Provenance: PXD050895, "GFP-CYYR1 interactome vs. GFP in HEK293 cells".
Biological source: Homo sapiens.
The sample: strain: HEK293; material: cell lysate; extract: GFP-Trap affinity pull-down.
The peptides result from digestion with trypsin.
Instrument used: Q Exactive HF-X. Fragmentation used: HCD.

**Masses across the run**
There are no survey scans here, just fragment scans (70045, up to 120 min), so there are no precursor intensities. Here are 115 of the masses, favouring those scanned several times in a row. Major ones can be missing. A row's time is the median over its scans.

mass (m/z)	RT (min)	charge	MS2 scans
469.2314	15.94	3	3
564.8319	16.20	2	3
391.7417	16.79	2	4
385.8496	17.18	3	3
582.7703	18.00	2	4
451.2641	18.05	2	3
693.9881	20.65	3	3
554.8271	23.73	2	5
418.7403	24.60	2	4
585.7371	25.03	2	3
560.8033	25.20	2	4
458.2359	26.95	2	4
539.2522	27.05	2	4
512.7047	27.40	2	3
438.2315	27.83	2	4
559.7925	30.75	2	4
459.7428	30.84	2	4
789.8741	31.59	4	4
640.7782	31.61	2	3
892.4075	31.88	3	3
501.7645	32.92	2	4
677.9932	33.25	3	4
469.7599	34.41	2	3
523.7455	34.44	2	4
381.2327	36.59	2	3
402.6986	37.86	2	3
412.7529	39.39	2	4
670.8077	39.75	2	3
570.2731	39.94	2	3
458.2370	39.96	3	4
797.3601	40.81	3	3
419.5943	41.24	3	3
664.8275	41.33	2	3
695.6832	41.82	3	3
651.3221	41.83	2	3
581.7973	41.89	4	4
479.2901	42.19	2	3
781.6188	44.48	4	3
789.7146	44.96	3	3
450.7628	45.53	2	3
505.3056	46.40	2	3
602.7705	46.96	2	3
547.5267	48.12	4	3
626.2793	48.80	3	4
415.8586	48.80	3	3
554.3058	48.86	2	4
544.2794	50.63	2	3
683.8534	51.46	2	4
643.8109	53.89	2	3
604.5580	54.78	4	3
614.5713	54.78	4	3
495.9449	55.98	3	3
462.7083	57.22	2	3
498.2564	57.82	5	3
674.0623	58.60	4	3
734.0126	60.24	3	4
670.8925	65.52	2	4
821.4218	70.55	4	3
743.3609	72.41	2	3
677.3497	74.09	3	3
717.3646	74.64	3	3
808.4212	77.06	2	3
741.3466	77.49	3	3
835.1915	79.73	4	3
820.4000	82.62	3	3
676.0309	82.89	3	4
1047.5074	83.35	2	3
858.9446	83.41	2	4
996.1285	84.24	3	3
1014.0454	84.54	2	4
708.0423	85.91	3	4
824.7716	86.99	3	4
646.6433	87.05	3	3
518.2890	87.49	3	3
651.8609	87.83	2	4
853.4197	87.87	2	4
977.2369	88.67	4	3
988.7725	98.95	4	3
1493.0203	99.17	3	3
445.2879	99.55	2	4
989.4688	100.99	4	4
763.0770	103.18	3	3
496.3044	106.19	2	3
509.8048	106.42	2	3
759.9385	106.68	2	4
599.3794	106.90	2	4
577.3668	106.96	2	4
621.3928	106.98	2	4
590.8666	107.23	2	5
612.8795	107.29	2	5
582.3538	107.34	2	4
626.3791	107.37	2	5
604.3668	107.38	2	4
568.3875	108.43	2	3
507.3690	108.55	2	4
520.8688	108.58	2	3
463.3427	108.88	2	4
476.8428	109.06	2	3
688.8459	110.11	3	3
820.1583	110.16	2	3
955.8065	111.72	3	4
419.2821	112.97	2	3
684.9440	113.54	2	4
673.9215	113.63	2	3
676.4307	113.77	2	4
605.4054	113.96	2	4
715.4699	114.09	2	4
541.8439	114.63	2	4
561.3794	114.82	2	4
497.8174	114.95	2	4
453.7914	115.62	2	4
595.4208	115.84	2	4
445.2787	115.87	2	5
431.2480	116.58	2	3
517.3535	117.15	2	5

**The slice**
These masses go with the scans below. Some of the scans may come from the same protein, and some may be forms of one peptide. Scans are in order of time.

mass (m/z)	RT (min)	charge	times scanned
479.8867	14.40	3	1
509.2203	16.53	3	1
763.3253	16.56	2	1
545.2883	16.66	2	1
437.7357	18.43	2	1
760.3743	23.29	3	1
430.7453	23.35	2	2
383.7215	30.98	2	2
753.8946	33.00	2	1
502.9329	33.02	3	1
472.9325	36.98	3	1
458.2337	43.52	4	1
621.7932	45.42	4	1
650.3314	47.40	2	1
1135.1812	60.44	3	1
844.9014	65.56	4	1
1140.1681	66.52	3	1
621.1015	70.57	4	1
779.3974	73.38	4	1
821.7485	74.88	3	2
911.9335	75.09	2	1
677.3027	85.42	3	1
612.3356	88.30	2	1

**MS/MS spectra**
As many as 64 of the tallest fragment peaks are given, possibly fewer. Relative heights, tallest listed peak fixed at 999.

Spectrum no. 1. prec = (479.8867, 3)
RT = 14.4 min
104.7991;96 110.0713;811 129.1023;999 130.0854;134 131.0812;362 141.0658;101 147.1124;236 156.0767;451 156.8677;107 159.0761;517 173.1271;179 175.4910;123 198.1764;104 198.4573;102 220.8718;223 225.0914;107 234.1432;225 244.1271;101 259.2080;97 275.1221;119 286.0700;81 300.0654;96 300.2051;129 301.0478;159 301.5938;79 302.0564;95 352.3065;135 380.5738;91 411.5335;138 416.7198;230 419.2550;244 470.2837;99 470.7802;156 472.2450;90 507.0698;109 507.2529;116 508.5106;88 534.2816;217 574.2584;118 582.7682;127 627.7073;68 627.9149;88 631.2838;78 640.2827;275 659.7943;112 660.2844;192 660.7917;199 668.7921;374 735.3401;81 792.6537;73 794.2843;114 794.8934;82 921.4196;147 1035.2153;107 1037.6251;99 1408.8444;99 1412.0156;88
Assigned peaks: {"147.1124": "y1", "234.1432": "y2", "419.2550": "y4", "534.2816": "y5", "735.3401": "y7", "921.4196": "y9", "582.7682": "y11(2+)", "640.2827": "y12(2+)", "668.7921": "y13(2+)", "159.0761": "b2", "129.1023": "y1-H2O", "130.0854": "y1-NH3", "574.2584": "y11-NH3(2+)", "631.2838": "y12-H2O(2+)", "659.7943": "y13-H2O(2+)", "660.2844": "y13-NH3(2+)", "141.0658": "b2-H2O", "131.0812": "a2", "660.7917": "y13-NH3(2+) iso1"}
Candidate: TGDDKGESNDGKSK
Confidence in the match: firm
Lower-ranked matches: none found
Protein: Tyrosine-protein phosphatase non-receptor type 11 (PTPN11, Q06124)

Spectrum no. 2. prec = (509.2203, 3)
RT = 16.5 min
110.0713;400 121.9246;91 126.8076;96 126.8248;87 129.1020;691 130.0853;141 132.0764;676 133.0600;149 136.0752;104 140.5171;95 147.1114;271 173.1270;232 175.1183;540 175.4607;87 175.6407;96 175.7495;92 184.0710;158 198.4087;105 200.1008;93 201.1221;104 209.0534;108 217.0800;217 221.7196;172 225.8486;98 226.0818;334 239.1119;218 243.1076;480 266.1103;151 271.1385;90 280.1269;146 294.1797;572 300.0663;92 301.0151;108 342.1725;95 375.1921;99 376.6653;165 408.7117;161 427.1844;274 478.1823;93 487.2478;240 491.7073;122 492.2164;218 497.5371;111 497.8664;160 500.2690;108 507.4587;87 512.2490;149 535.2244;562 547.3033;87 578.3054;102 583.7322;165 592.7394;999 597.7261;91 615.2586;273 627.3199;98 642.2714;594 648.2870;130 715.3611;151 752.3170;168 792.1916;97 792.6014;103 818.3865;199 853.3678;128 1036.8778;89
Assigned peaks: {"175.1183": "y1", "375.1921": "y3", "512.2490": "y4", "615.2586": "y5", "752.3170": "y6", "376.6653": "y6(2+)", "853.3678": "y7", "427.1844": "y7(2+)", "491.7073": "y8(2+)", "535.2244": "y9(2+)", "592.7394": "y10(2+)", "642.2714": "y11(2+)", "243.1076": "b2", "342.1725": "b3", "583.7322": "y10-H2O(2+)", "226.0818": "b2-NH3", "217.0800": "SE internal", "239.1119": "TH internal", "110.0713": "imm(H)"}
Candidate: NQVDSETHCHAER
Confidence in the match: firm
Lower-ranked matches: none found
Protein: DNA dC->dU-editing enzyme APOBEC-3C (APOBEC3C, Q9NRW3)

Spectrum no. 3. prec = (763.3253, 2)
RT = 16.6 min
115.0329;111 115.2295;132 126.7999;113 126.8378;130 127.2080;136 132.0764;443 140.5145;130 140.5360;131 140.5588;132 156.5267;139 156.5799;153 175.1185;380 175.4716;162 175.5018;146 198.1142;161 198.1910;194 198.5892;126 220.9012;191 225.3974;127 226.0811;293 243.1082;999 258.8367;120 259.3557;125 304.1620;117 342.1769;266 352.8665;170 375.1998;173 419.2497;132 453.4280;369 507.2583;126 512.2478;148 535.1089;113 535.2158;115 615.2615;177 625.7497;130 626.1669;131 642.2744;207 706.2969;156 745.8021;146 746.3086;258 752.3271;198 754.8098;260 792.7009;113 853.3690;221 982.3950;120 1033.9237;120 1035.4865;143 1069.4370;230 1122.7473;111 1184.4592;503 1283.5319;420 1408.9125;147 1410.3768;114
Same neutral mass as scan 2, at another charge and at about the same time. The peaks in common include scan 2's b3, y1, y3, y4, y5, y6, y7 and y11(2+).
Assigned peaks: {"175.1185": "y1", "304.1620": "y2", "375.1998": "y3", "512.2478": "y4", "615.2615": "y5", "752.3271": "y6", "853.3690": "y7", "1069.4370": "y9", "1184.4592": "y10", "1283.5319": "y11", "642.2744": "y11(2+)", "706.2969": "y12(2+)", "243.1082": "b2", "342.1769": "b3", "226.0811": "b2-NH3", "754.8098": "prec-NH3(2+)"}
Candidate: NQVDSETHCHAER
Confidence in the match: firm
Lower-ranked matches: none found
Protein: DNA dC->dU-editing enzyme APOBEC-3C (APOBEC3C, Q9NRW3)

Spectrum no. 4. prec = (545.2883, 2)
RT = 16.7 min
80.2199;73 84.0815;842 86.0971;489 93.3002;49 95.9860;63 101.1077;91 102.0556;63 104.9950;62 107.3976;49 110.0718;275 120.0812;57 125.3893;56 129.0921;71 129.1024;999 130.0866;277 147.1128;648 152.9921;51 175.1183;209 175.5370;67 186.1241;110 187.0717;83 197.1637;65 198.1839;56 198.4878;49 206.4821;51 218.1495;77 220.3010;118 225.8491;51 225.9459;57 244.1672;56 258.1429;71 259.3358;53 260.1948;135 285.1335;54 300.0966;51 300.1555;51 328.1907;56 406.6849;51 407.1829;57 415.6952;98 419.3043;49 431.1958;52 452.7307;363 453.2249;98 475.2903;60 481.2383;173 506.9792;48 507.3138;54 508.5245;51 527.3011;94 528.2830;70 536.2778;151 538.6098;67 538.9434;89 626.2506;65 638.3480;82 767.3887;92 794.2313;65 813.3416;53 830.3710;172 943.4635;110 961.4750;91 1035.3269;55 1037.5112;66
Assigned peaks: {"147.1128": "y1", "260.1948": "y2", "475.2903": "y4", "638.3480": "y5", "767.3887": "y6", "452.7307": "y7(2+)", "961.4750": "y8", "481.2383": "y8(2+)", "186.1241": "b2", "830.3710": "b7", "415.6952": "b7(2+)", "943.4635": "b8", "129.1024": "y1-H2O", "130.0866": "y1-NH3", "813.3416": "b7-NH3", "406.6849": "b7-H2O(2+)", "407.1829": "b7-NH3(2+)", "101.1077": "a1", "536.2778": "prec-H2O(2+)", "84.0815": "imm(K-NH3)", "86.0971": "imm(L/I)", "102.0556": "imm(E)", "110.0718": "imm(H)"}
Candidate: KGHEYTNIK
Confidence in the match: firm
Lower-ranked matches: none found
Protein: Tyrosine-protein phosphatase non-receptor type 11 (PTPN11, Q06124)

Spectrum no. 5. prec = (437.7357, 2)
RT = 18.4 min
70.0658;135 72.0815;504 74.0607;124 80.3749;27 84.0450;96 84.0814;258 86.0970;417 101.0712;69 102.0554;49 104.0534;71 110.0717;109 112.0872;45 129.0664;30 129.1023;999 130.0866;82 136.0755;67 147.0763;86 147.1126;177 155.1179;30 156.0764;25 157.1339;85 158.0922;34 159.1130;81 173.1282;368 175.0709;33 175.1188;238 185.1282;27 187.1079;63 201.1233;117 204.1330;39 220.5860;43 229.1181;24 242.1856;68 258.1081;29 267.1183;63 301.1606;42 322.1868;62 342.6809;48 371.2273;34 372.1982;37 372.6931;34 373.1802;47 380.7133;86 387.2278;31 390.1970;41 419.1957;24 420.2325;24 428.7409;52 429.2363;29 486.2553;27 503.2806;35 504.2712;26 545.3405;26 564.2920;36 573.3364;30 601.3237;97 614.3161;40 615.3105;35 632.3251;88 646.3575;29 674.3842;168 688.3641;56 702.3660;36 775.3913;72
Assigned peaks: {"147.1126": "y1", "204.1330": "y2", "573.3364": "y5", "688.3641": "y6", "775.3913": "y7", "187.1079": "b2", "129.1023": "y1-H2O", "130.0866": "y1-NH3", "159.1130": "a2", "72.0815": "imm(V)", "84.0450": "imm(Q-NH3)", "84.0814": "imm(K-NH3)", "86.0970": "imm(L/I)", "101.0712": "imm(Q)"}
Candidate: VSDLQQGK
Confidence in the match: firm
Lower-ranked matches: none found
Protein: Myomesin-2 (MYOM2, P54296)

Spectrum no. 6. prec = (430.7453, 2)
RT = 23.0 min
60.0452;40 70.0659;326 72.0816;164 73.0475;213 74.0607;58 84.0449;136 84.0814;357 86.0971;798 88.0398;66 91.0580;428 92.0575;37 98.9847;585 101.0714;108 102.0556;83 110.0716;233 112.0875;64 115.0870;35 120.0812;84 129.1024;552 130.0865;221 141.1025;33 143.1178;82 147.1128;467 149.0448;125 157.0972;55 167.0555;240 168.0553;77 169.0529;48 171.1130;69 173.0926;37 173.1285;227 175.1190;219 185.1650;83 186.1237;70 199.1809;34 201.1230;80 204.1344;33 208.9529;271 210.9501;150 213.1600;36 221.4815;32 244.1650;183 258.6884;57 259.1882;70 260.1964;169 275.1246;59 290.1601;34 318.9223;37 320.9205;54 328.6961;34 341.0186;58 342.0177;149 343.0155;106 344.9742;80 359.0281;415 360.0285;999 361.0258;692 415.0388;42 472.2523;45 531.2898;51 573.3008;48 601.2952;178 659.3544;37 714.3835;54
Assigned peaks: no ion series assigned
Candidate: unassigned

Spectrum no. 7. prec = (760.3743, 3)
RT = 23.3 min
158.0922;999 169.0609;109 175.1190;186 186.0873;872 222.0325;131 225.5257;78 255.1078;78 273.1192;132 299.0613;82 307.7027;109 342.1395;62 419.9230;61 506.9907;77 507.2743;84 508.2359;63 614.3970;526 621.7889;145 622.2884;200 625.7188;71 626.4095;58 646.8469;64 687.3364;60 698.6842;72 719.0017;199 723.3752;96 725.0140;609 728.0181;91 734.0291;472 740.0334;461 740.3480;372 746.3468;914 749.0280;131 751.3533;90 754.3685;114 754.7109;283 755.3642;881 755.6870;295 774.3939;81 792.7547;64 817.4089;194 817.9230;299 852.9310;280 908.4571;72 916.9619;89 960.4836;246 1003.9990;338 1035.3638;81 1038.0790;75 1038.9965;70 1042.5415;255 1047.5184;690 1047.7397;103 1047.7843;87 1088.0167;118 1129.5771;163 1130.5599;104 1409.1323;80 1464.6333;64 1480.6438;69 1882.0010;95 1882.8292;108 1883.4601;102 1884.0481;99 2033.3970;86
Assigned peaks: {"614.3970": "y5", "307.7027": "y5(2+)", "1042.5415": "y9", "1129.5771": "y10", "723.3752": "y13(2+)", "817.4089": "y15(2+)", "852.9310": "y16(2+)", "916.9619": "y17(2+)", "960.4836": "y18(2+)", "1003.9990": "y19(2+)", "1047.5184": "y20(2+)", "186.0873": "b2", "273.1192": "b3", "908.4571": "y17-NH3(2+)", "1038.9965": "y20-NH3(2+)", "169.0609": "b2-NH3", "255.1078": "b3-H2O", "342.1395": "b4-H2O", "158.0922": "a2", "754.3685": "prec-H2O(3+)", "754.7109": "prec-NH3(3+)"}
Candidate: NASSSQASTSTKSPSEDPLTRK
Confidence in the match: good
Lower-ranked matches: none found
Protein: Melanoma-associated antigen B2 (MAGEB2, O15479)

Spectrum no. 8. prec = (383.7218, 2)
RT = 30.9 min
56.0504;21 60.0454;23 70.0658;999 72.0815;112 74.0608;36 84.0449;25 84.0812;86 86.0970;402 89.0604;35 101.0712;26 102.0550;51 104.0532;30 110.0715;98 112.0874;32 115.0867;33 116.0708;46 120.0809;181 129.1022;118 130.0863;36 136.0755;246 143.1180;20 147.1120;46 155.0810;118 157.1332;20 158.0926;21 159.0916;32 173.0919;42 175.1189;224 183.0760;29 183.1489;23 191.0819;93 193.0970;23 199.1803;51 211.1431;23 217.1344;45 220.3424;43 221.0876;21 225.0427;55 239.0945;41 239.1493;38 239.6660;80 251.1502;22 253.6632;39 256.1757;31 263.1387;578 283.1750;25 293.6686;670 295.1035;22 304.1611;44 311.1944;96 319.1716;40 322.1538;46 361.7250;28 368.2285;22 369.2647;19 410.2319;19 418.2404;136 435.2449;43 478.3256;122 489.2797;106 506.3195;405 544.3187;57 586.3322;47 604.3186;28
Assigned peaks: no ion series assigned
Candidate: none found

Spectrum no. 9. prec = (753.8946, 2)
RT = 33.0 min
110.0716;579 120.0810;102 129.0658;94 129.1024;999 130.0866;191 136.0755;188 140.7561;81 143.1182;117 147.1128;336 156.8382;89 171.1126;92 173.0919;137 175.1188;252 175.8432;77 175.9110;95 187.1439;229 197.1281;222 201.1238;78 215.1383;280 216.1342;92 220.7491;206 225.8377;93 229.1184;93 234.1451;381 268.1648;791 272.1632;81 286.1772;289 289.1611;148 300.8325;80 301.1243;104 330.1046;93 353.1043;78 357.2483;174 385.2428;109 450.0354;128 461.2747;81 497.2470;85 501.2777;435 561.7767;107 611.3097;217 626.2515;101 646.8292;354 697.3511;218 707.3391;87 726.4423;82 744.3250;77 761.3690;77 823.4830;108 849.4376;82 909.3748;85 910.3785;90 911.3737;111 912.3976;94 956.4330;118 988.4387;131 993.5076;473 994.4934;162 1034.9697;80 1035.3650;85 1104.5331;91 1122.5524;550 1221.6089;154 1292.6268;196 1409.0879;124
Assigned peaks: {"147.1128": "y1", "234.1451": "y2", "461.2747": "y4", "849.4376": "y7", "993.5076": "y9", "497.2470": "y9(2+)", "1122.5524": "y10", "561.7767": "y10(2+)", "1221.6089": "y11", "611.3097": "y11(2+)", "1292.6268": "y12", "646.8292": "y12(2+)", "697.3511": "y13(2+)", "215.1383": "b2", "286.1772": "b3", "385.2428": "b4", "129.1024": "y1-H2O", "130.0866": "y1-NH3", "216.1342": "y2-H2O", "1104.5331": "y10-H2O", "197.1281": "b2-H2O", "268.1648": "b3-H2O", "187.1439": "a2", "357.2483": "a4", "143.1182": "AV-CO internal", "171.1126": "AV internal", "173.0919": "TA internal", "201.1238": "IS internal", "229.1184": "VE internal"}
Candidate: LTAVEGSMKENISK
Confidence in the match: firm
Lower-ranked matches: none found
Protein: Enhancer of mRNA-decapping protein 4 (EDC4, Q6P2E9)

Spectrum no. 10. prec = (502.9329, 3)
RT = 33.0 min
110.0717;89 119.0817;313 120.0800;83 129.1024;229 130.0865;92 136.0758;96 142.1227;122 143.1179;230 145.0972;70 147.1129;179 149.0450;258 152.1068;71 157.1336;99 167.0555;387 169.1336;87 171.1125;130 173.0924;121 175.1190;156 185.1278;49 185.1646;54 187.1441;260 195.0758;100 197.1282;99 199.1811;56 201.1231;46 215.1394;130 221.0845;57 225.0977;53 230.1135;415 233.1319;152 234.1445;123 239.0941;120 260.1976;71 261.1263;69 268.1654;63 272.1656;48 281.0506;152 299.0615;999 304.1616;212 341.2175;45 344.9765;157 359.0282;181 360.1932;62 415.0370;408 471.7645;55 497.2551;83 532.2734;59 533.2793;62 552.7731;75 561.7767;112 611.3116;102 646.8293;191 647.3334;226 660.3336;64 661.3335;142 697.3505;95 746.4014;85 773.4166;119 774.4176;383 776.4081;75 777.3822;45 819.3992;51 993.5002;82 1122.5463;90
Same neutral mass as scan 9, at another charge and at about the same time. Shared peaks include scan 9's y2, y9, y9(2+), y10, y10(2+), y11(2+), y12(2+) and y13(2+).
Assigned peaks: {"147.1129": "y1", "234.1445": "y2", "993.5002": "y9", "497.2551": "y9(2+)", "1122.5463": "y10", "561.7767": "y10(2+)", "611.3116": "y11(2+)", "646.8293": "y12(2+)", "697.3505": "y13(2+)", "215.1394": "b2", "129.1024": "y1-H2O", "130.0865": "y1-NH3", "552.7731": "y10-H2O(2+)", "197.1282": "b2-H2O", "268.1654": "b3-H2O", "187.1441": "a2", "647.3334": "y12(2+) iso1"}
Candidate: LTAVEGSMKENISK
Confidence in the match: firm
Lower-ranked matches: none found
Protein: Enhancer of mRNA-decapping protein 4 (EDC4, Q6P2E9)

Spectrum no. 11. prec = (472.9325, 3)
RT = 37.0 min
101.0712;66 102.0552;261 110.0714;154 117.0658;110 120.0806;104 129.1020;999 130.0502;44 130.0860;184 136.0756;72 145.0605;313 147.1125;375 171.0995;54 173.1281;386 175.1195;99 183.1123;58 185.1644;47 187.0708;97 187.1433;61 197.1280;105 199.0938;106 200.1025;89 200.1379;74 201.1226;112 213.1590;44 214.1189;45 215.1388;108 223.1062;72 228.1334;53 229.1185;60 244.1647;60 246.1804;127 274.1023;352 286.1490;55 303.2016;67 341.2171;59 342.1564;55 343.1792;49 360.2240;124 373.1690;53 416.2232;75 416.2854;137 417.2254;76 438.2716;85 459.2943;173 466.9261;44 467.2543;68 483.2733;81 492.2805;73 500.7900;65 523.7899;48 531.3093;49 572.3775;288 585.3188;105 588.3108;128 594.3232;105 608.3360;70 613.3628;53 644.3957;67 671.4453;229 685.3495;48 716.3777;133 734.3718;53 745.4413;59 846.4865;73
Assigned peaks: {"147.1125": "y1", "246.1804": "y2", "303.2016": "y3", "416.2854": "y4", "531.3093": "y5", "644.3957": "y6", "745.4413": "y7", "846.4865": "y8", "492.2805": "y9(2+)", "594.3232": "y11(2+)", "286.1490": "b5(2+)", "129.1020": "y1-H2O", "130.0860": "y1-NH3", "483.2733": "y9-H2O(2+)", "585.3188": "y11-H2O(2+)", "416.2232": "b4-H2O", "466.9261": "prec-H2O(3+)", "467.2543": "prec-NH3(3+)", "342.1564": "GFH internal", "110.0714": "imm(H)", "120.0806": "imm(F)"}
Candidate: TKGFHTTIDIGVK
Confidence in the match: firm
Lower-ranked matches: none found
Protein: Calponin-3 (CNN3, Q15417)
Probable second peptide in the scan: SGEVLVNVK (2+, m/z 472.77): b2 145.0605, b3 274.1023, y3 360.2240, b4 373.1690, y4 459.2943, y5 572.3775, y6 671.4453

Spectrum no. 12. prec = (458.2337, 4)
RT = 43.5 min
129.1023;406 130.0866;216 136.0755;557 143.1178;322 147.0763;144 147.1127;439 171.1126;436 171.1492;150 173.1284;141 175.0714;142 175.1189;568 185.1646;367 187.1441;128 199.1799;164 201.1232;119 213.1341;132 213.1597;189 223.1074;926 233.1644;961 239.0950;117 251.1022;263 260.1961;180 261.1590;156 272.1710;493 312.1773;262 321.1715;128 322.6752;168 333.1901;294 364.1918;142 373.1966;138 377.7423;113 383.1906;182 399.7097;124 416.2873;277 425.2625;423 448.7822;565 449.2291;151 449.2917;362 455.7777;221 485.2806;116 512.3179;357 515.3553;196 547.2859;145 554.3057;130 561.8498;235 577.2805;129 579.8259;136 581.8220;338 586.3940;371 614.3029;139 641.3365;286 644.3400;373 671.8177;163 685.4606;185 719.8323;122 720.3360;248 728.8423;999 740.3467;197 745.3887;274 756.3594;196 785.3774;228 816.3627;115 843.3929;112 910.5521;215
Assigned peaks: {"175.1189": "y1", "312.1773": "y2", "425.2625": "y3", "213.1341": "y3(2+)", "554.3057": "y4", "641.3365": "y5", "321.1715": "y5(2+)", "756.3594": "y6", "843.3929": "y7", "614.3029": "y10(2+)", "671.8177": "y11(2+)", "728.8423": "y12(2+)", "785.3774": "y13(2+)", "261.1590": "b2", "719.8323": "y12-H2O(2+)", "720.3360": "y12-NH3(2+)", "233.1644": "a2"}
Candidate: FIINDREVSDSEIHR
Confidence in the match: firm
Lower-ranked matches: none found
Protein: Myomesin-2 (MYOM2, P54296)

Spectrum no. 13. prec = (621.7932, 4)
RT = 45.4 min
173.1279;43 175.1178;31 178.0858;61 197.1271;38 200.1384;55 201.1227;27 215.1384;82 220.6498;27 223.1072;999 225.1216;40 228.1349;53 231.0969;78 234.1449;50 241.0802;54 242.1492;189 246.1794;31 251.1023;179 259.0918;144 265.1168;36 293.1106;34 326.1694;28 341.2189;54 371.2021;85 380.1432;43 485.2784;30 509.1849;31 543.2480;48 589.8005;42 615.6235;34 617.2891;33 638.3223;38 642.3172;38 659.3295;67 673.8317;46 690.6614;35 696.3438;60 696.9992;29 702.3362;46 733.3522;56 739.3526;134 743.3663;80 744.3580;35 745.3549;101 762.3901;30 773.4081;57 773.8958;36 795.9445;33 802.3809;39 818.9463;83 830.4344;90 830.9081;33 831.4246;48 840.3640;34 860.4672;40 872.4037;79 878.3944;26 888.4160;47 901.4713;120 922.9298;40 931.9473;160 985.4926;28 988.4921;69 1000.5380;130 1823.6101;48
Assigned peaks: {"234.1449": "y2", "371.2021": "y3", "543.2480": "y5", "642.3172": "y6", "743.3663": "y7", "872.4037": "y8", "985.4926": "y9", "773.4081": "y13(2+)", "830.9081": "y14(2+)", "888.4160": "y15(2+)", "931.9473": "y16(2+)", "988.4921": "y17(2+)", "659.3295": "y17(3+)", "702.3362": "y18(3+)", "745.3549": "y19(3+)", "251.1023": "b2", "380.1432": "b3", "509.1849": "b4", "922.9298": "y16-H2O(2+)", "223.1072": "a2", "617.2891": "prec-H2O(4+)", "173.1279": "IS-CO internal", "201.1227": "IS internal", "231.0969": "ET internal", "241.0802": "EE-H2O internal", "259.0918": "EE internal", "265.1168": "YE-CO internal", "293.1106": "YE internal"}
Candidate: SYEEISDDERFKIETVGDHSK
Confidence in the match: firm
Lower-ranked matches: none found
Protein: Myomesin-2 (MYOM2, P54296)
Probable second peptide in the scan: LQVAGEITTGPR (2+, m/z 621.35): y1 175.1178, b2 242.1492, b3 341.2189, y8 830.4344, y9 901.4713, y10 1000.5380

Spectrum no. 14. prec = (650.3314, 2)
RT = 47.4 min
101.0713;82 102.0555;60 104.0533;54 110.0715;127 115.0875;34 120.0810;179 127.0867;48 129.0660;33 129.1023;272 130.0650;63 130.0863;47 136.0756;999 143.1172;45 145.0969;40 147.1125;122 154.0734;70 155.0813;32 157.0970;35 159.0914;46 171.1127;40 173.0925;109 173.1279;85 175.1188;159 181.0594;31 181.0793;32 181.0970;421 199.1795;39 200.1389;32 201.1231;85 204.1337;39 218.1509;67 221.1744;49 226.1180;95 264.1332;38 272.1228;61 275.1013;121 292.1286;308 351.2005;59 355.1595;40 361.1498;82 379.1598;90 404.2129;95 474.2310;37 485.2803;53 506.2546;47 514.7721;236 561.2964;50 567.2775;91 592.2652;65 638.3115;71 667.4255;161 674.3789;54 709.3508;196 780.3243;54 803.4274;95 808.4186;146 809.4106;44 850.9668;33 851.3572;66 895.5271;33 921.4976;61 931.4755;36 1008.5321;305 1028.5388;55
Assigned peaks: {"147.1125": "y1", "218.1509": "y2", "404.2129": "y4", "567.2775": "y5", "638.3115": "y6", "709.3508": "y7", "808.4186": "y8", "921.4976": "y9", "1008.5321": "y10", "292.1286": "b2", "379.1598": "b3", "129.1023": "y1-H2O", "130.0863": "y1-NH3", "200.1389": "y2-H2O", "201.1231": "y2-NH3", "275.1013": "b2-NH3", "361.1498": "b3-H2O", "474.2310": "b4-H2O", "264.1332": "a2", "143.1172": "VA-CO internal", "171.1127": "VA internal", "101.0713": "imm(Q)", "102.0555": "imm(E)", "136.0756": "imm(Y)"}
Candidate: YQSLVAAYGEAK
Confidence in the match: firm
Lower-ranked matches: none found
Protein: Myomesin-2 (MYOM2, P54296)

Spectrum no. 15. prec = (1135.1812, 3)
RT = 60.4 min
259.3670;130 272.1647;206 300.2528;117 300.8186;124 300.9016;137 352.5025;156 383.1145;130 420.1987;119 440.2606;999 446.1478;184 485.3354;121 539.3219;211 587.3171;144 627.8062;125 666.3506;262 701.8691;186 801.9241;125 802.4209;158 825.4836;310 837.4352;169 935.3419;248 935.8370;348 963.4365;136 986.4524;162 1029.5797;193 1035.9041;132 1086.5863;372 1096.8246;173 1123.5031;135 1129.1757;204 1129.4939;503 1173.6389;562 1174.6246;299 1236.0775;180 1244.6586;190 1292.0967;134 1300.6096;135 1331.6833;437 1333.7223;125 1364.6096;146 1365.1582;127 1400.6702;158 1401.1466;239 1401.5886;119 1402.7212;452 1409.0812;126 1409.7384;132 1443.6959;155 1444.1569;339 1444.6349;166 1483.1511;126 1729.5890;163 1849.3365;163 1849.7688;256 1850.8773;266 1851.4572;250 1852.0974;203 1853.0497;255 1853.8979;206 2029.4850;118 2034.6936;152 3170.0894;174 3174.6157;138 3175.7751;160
Assigned peaks: {"272.1647": "y2", "440.2606": "y4", "539.3219": "y5", "825.4836": "y8", "1029.5797": "y10", "1086.5863": "y11", "1173.6389": "y12", "587.3171": "y12(2+)", "1244.6586": "y13", "1331.6833": "y14", "666.3506": "y14(2+)", "1402.7212": "y15", "701.8691": "y15(2+)", "801.9241": "y17(2+)", "837.4352": "y18(2+)", "1236.0775": "y25(2+)", "1364.6096": "y27(2+)", "446.1478": "b4", "1729.5890": "b16", "935.3419": "b18-H2O(2+)", "935.8370": "b18-NH3(2+)", "1129.1757": "prec-NH3(3+)", "802.4209": "y17(2+) iso1"}
Candidate: DSQDASAEQSDHDDEVASLASASGGFGTKVPAPR picked at isotope +1
Confidence in the match: fair
Lower-ranked matches: DSQDASAEQ(deam)SDHDDEVASLASASGGFGTKVPAPR (speculative)
Either deamidation, or the instrument picked a heavier isotope.
Protein: Enhancer of mRNA-decapping protein 4 (EDC4, Q6P2E9)

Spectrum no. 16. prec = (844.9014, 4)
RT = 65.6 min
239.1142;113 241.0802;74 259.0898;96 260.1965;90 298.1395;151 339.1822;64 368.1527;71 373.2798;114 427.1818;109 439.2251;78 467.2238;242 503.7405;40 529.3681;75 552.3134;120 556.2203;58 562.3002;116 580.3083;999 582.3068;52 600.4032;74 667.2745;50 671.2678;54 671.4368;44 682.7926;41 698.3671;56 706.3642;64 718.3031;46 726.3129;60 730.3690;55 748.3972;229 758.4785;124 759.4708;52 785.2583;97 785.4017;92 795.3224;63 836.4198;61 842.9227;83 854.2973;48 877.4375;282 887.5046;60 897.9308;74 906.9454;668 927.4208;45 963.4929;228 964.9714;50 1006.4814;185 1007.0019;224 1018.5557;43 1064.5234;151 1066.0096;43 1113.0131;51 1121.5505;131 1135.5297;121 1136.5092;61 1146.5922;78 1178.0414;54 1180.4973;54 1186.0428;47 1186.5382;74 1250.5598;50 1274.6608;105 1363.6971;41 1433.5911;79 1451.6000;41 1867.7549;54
Assigned peaks: {"260.1965": "y2", "373.2798": "y3", "529.3681": "y5", "600.4032": "y6", "671.4368": "y7", "758.4785": "y8", "887.5046": "y9", "1018.5557": "y10", "1274.6608": "y14", "706.3642": "y15(2+)", "785.4017": "y17(2+)", "842.9227": "y18(2+)", "906.9454": "y20(2+)", "963.4929": "y21(2+)", "1007.0019": "y22(2+)", "1064.5234": "y23(2+)", "1121.5505": "y24(2+)", "1186.0428": "y25(2+)", "1250.5598": "y26(2+)", "239.1142": "b2", "368.1527": "b3", "467.2238": "b4", "580.3083": "b5", "339.1822": "b6(2+)", "748.3972": "b7", "877.4375": "b8", "439.2251": "b8(2+)", "1006.4814": "b9", "503.7405": "b9(2+)", "1135.5297": "b10", "682.7926": "b12(2+)", "1451.6000": "b13", "726.3129": "b13(2+)", "897.9308": "y20-H2O(2+)", "1113.0131": "y24-NH3(2+)", "562.3002": "b5-H2O", "1433.5911": "b13-H2O", "552.3134": "a5", "241.0802": "EE-H2O internal", "259.0898": "EE internal", "298.1395": "PAE internal", "427.1818": "PAEE internal", "556.2203": "PAEEE internal", "1186.5382": "y25(2+) iso1"}
Candidate: HTEVLPAEEENDSLGADGTHGAGAMESAAGVLIK
Confidence in the match: firm
Lower-ranked matches: none found
Protein: Enhancer of mRNA-decapping protein 4 (EDC4, Q6P2E9)

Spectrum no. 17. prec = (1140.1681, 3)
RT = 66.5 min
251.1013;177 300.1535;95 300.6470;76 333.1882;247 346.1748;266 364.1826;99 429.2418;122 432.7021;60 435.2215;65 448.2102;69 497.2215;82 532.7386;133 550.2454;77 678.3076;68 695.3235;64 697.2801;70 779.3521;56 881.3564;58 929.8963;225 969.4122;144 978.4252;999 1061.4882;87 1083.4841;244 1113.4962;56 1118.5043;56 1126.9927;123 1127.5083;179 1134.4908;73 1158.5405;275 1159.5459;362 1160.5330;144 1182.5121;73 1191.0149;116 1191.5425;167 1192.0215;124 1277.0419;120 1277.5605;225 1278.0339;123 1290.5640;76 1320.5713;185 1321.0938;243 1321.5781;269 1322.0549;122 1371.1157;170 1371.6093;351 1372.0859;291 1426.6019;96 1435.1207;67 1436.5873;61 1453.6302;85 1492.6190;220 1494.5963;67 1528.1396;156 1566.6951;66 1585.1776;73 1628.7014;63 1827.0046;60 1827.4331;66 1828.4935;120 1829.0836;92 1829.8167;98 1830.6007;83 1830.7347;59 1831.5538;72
Assigned peaks: {"333.1882": "y3", "448.2102": "y4", "881.3564": "y16(2+)", "929.8963": "y17(2+)", "978.4252": "y18(2+)", "1083.4841": "y20(2+)", "1126.9927": "y21(2+)", "1191.0149": "y22(2+)", "1277.0419": "y24(2+)", "1320.5713": "y25(2+)", "1371.1157": "y26(2+)", "1435.1207": "y27(2+)", "1492.6190": "y28(2+)", "1528.1396": "y29(2+)", "251.1013": "b2", "364.1826": "b3", "435.2215": "b4", "550.2454": "b5", "678.3076": "b6", "779.3521": "b7", "969.4122": "y18-H2O(2+)", "1118.5043": "y21-NH3(2+)", "1182.5121": "y22-NH3(2+)", "1426.6019": "y27-NH3(2+)", "346.1748": "b3-H2O", "1134.4908": "prec-NH3(3+)", "300.1535": "LAD internal", "1371.6093": "y26(2+) iso1"}
Candidate: YSLADQTSGDQSPLPPCT(-h2o)PTPPCAEM(ox)REDSAR
Confidence in the match: speculative
Lower-ranked matches: YSLADQTSGDQSPLPPCTPT(-h2o)PPCAEM(ox)REDSAR (speculative); YSLADQTSGDQSPLPPCTPTPPCAE(-h2o)M(ox)REDSAR (speculative); YSLADQTSGDQSPLPPCTPTPPCAEM(ox)RE(-h2o)DSAR (speculative)
Positional isomers that this scan does not fully resolve.
Protein: Tyrosine-protein phosphatase non-receptor type 11 (PTPN11, Q06124), if the peptide is right

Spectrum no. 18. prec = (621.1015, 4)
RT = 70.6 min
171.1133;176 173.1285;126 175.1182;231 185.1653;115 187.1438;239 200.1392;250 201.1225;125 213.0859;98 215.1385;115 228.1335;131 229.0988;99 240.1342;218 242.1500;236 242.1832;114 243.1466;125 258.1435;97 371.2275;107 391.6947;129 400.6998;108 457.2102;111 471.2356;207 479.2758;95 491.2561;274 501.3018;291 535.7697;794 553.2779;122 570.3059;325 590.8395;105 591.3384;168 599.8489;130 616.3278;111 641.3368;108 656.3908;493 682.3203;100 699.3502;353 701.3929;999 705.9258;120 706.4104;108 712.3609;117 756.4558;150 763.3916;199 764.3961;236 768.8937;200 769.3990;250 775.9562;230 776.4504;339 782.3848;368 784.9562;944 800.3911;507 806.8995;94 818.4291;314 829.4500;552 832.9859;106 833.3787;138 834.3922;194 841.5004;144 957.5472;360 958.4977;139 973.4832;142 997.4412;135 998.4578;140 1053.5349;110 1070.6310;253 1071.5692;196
Assigned peaks: {"175.1182": "y1", "491.2561": "y4", "701.3929": "y6", "829.4500": "y7", "957.5472": "y8", "479.2758": "y8(2+)", "1070.6310": "y9", "599.8489": "y10(2+)", "656.3908": "y11(2+)", "705.9258": "y12(2+)", "756.4558": "y13(2+)", "784.9562": "y14(2+)", "841.5004": "y15(2+)", "243.1466": "b2", "471.2356": "b4", "570.3059": "b5", "699.3502": "b6", "800.3911": "b7", "400.6998": "b7(2+)", "590.8395": "y10-H2O(2+)", "591.3384": "y10-NH3(2+)", "775.9562": "y14-H2O(2+)", "776.4504": "y14-NH3(2+)", "832.9859": "y15-NH3(2+)", "553.2779": "b5-NH3", "682.3203": "b6-NH3", "782.3848": "b7-H2O", "391.6947": "b7-H2O(2+)", "1053.5349": "b10-H2O", "171.1133": "LG internal", "173.1285": "TV-CO internal", "187.1438": "TL-CO internal", "200.1392": "LN-CO internal", "201.1225": "TV internal", "215.1385": "TL internal", "228.1335": "LN internal", "229.0988": "PM internal", "240.1342": "GTV-H2O internal", "242.1500": "LQ internal", "258.1435": "GTV internal", "371.2275": "LGTV internal", "457.2102": "PMVE internal"}
Candidate: KNPMVETLGTVLQLKQPLNTTR
Confidence in the match: firm
Lower-ranked matches: none found
Protein: Tyrosine-protein phosphatase non-receptor type 11 (PTPN11, Q06124)

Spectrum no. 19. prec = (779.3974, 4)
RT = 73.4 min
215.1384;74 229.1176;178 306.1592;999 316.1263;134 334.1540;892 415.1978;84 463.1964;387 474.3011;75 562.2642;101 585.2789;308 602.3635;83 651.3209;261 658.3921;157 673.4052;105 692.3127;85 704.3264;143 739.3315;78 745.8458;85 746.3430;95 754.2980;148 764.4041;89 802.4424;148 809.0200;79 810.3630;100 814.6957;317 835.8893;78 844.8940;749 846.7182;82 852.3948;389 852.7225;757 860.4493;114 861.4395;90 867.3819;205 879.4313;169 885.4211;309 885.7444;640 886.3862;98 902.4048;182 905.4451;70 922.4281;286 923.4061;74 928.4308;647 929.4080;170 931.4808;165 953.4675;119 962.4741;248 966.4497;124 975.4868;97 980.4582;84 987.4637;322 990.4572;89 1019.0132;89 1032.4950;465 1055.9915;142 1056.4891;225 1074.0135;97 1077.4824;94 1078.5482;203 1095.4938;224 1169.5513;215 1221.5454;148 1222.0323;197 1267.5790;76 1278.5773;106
Assigned peaks: {"474.3011": "y4", "602.3635": "y5", "673.4052": "y6", "802.4424": "y7", "931.4808": "y8", "1078.5482": "y9", "905.4451": "b15(2+)", "962.4741": "b16(2+)", "1019.0132": "b17(2+)", "953.4675": "b16-H2O(2+)", "215.1384": "a2"}
Candidate: ELEQNANHPHRIEIQNIFEEAQSLVR
Confidence in the match: good
Lower-ranked matches: none found
Protein: BAG family molecular chaperone regulator 5 (BAG5, Q9UL15)
Probable second peptide in the scan: FWEVISDEHGIDPTGTYHGDSDLQLER (4+, m/z 779.86): b2 334.1540, b3 463.1964, b4 562.2642, y7 860.4493, y9 1032.4950, y10 1169.5513

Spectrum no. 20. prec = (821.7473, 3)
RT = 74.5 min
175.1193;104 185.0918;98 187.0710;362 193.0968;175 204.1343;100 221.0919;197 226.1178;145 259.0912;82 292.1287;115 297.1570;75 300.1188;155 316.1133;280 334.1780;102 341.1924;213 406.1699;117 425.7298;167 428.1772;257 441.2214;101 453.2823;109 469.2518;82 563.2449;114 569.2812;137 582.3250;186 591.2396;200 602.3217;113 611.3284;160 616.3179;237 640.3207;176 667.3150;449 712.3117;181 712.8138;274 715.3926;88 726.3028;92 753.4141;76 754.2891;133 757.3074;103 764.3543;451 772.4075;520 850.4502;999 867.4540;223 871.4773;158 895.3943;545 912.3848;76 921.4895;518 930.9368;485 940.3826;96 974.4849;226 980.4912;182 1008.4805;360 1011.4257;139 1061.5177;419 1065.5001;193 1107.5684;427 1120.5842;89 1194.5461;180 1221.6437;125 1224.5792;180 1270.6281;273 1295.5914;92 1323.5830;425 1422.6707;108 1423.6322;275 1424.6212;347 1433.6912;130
Assigned peaks: {"204.1343": "y2", "341.1924": "y3", "469.2518": "y4", "616.3179": "y5", "715.3926": "y6", "772.4075": "y7", "871.4773": "y8", "974.4849": "y9", "1061.5177": "y10", "1224.5792": "y11", "582.3250": "b6", "867.4540": "b9", "297.1570": "b3-H2O", "1221.6437": "b13-H2O", "611.3284": "b13-H2O(2+)", "226.1178": "GPA internal"}
Candidate: (ac)-SKGPAVGIDLGTTYSCVGVFQHGK
Confidence in the match: firm
Lower-ranked matches: none found
Protein: Heat shock cognate 71 kDa protein (HSPA8, P11142)

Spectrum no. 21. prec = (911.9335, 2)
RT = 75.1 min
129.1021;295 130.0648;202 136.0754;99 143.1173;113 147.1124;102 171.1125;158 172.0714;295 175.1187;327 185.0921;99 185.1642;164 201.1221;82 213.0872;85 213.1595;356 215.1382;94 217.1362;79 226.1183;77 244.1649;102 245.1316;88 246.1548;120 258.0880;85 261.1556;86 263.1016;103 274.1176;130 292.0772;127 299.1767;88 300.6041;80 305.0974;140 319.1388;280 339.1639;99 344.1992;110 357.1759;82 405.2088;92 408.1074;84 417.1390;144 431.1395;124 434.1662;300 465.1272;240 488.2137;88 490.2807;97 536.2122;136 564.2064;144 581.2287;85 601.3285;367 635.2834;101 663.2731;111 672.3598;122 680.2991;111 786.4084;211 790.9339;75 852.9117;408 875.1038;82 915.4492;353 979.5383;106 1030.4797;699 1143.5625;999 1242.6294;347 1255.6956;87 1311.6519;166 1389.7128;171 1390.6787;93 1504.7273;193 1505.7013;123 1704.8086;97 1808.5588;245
Assigned peaks: {"175.1187": "y1", "405.2088": "y3", "601.3285": "y5", "672.3598": "y6", "786.4084": "y7", "915.4492": "y8", "1030.4797": "y9", "1143.5625": "y10", "1242.6294": "y11", "1504.7273": "y13", "172.0714": "b2", "319.1388": "b3", "434.1662": "b4", "581.2287": "b5", "680.2991": "b6", "417.1390": "b4-NH3", "564.2064": "b5-NH3", "663.2731": "b6-NH3", "185.1642": "VI-CO internal", "201.1221": "VT internal", "213.1595": "VI internal", "263.1016": "FD internal"}
Candidate: NGFDFVIDENAPVTER
Confidence in the match: firm
Lower-ranked matches: none found
Protein: Mismatch repair endonuclease PMS2 (PMS2, P54278)

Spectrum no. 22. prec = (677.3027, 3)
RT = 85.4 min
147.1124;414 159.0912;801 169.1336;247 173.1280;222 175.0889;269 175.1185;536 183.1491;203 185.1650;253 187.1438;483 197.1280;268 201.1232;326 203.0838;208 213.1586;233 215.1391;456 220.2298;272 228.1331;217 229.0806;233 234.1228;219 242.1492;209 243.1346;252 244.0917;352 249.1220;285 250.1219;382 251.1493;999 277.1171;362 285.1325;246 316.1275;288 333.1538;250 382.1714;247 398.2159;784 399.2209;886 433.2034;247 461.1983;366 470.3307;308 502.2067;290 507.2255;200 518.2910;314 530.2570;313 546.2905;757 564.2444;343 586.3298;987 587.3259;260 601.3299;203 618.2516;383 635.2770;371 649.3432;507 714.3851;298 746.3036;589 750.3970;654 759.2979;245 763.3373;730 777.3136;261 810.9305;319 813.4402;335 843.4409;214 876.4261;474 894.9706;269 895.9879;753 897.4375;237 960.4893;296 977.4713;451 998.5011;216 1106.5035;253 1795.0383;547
Assigned peaks: {"147.1124": "y1", "250.1219": "y2", "507.2255": "y4", "635.2770": "y5", "763.3373": "y6", "382.1714": "y6(2+)", "876.4261": "y7", "977.4713": "y8", "1106.5035": "y9", "333.1538": "b3", "777.3136": "b6", "618.2516": "y5-NH3", "746.3036": "y6-NH3", "316.1275": "b3-NH3", "502.2067": "b4-NH3", "759.2979": "b6-H2O", "159.0912": "imm(W)"}
Candidate: QGFWEEFETLQQQECK
Confidence in the match: firm
Lower-ranked matches: none found
Protein: Tyrosine-protein phosphatase non-receptor type 11 (PTPN11, Q06124)

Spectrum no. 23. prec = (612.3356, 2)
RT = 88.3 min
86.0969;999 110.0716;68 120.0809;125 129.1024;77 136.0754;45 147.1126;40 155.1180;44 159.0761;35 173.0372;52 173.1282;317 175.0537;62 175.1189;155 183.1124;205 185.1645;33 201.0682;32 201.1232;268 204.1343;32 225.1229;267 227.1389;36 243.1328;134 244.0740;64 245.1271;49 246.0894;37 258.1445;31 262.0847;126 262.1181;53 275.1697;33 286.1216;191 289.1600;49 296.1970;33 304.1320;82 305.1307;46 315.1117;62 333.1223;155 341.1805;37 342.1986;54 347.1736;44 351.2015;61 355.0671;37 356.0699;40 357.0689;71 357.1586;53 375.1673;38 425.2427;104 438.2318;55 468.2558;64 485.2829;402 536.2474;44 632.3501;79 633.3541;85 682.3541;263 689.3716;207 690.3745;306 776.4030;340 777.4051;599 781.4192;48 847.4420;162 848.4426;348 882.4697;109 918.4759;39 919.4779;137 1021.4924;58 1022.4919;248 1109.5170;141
Assigned peaks: {"147.1126": "y1", "275.1697": "y2", "438.2318": "y3", "682.3541": "y5", "781.4192": "y6", "882.4697": "y7", "243.1328": "b2", "342.1986": "b3", "129.1024": "y1-H2O", "258.1445": "y2-NH3", "225.1229": "b2-H2O", "425.2427": "b4-H2O", "536.2474": "PFYQ internal", "86.0969": "imm(L/I)", "120.0809": "imm(F)", "136.0754": "imm(Y)"}
Candidate: (ac)-SLVTVPFYQK
Confidence in the match: firm
Lower-ranked matches: none found
Protein: Myomesin-2 (MYOM2, P54296)

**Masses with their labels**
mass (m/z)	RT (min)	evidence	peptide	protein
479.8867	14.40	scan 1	TGDDKGESNDGKSK	PTPN11
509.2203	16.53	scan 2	NQVDSETHCHAER	APOBEC3C
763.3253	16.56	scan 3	NQVDSETHCHAER	APOBEC3C
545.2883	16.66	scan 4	KGHEYTNIK	PTPN11
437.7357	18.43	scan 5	VSDLQQGK	MYOM2
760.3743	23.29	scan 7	NASSSQASTSTKSPSEDPLTRK	MAGEB2
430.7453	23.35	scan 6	unknown	-
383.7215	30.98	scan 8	unknown	-
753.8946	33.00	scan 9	LTAVEGSMKENISK	EDC4
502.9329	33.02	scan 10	LTAVEGSMKENISK	EDC4
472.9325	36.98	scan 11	TKGFHTTIDIGVK	CNN3
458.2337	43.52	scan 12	FIINDREVSDSEIHR	MYOM2
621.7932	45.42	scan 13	SYEEISDDERFKIETVGDHSK	MYOM2
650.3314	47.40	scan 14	YQSLVAAYGEAK	MYOM2
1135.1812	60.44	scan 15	DSQDASAEQSDHDDEVASLASASGGFGTKVPAPR picked at isotope +1 (uncertain)	EDC4
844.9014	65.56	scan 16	HTEVLPAEEENDSLGADGTHGAGAMESAAGVLIK	EDC4
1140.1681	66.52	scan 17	YSLADQTSGDQSPLPPCT(-h2o)PTPPCAEM(ox)REDSAR (only a guess)	PTPN11, if the peptide is right
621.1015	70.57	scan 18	KNPMVETLGTVLQLKQPLNTTR	PTPN11
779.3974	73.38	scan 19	ELEQNANHPHRIEIQNIFEEAQSLVR	BAG5
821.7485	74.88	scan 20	(ac)-SKGPAVGIDLGTTYSCVGVFQHGK	HSPA8
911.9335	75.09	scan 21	NGFDFVIDENAPVTER	PMS2
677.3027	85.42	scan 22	QGFWEEFETLQQQECK	PTPN11
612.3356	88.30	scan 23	(ac)-SLVTVPFYQK	MYOM2

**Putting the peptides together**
- Scans 1, 4, 18 and 22: 4 peptides of Tyrosine-protein phosphatase non-receptor type 11 (PTPN11, Q06124). These scans cover residues 153-166, 199-220, 245-260 and 538-546 of its 593 residues. Scan 17 may belong here too.
- Scans 5, 12, 13, 14 and 23: 5 peptides of Myomesin-2 (MYOM2, P54296). These scans cover residues 2-11, 89-100, 874-881, 946-966 and 1049-1063 of its 1465 residues.
- Scans 9, 10, 15 and 16: 3 peptides of Enhancer of mRNA-decapping protein 4 (EDC4, Q6P2E9). These scans cover residues 474-507, 870-903 and 1074-1087 of its 1401 residues.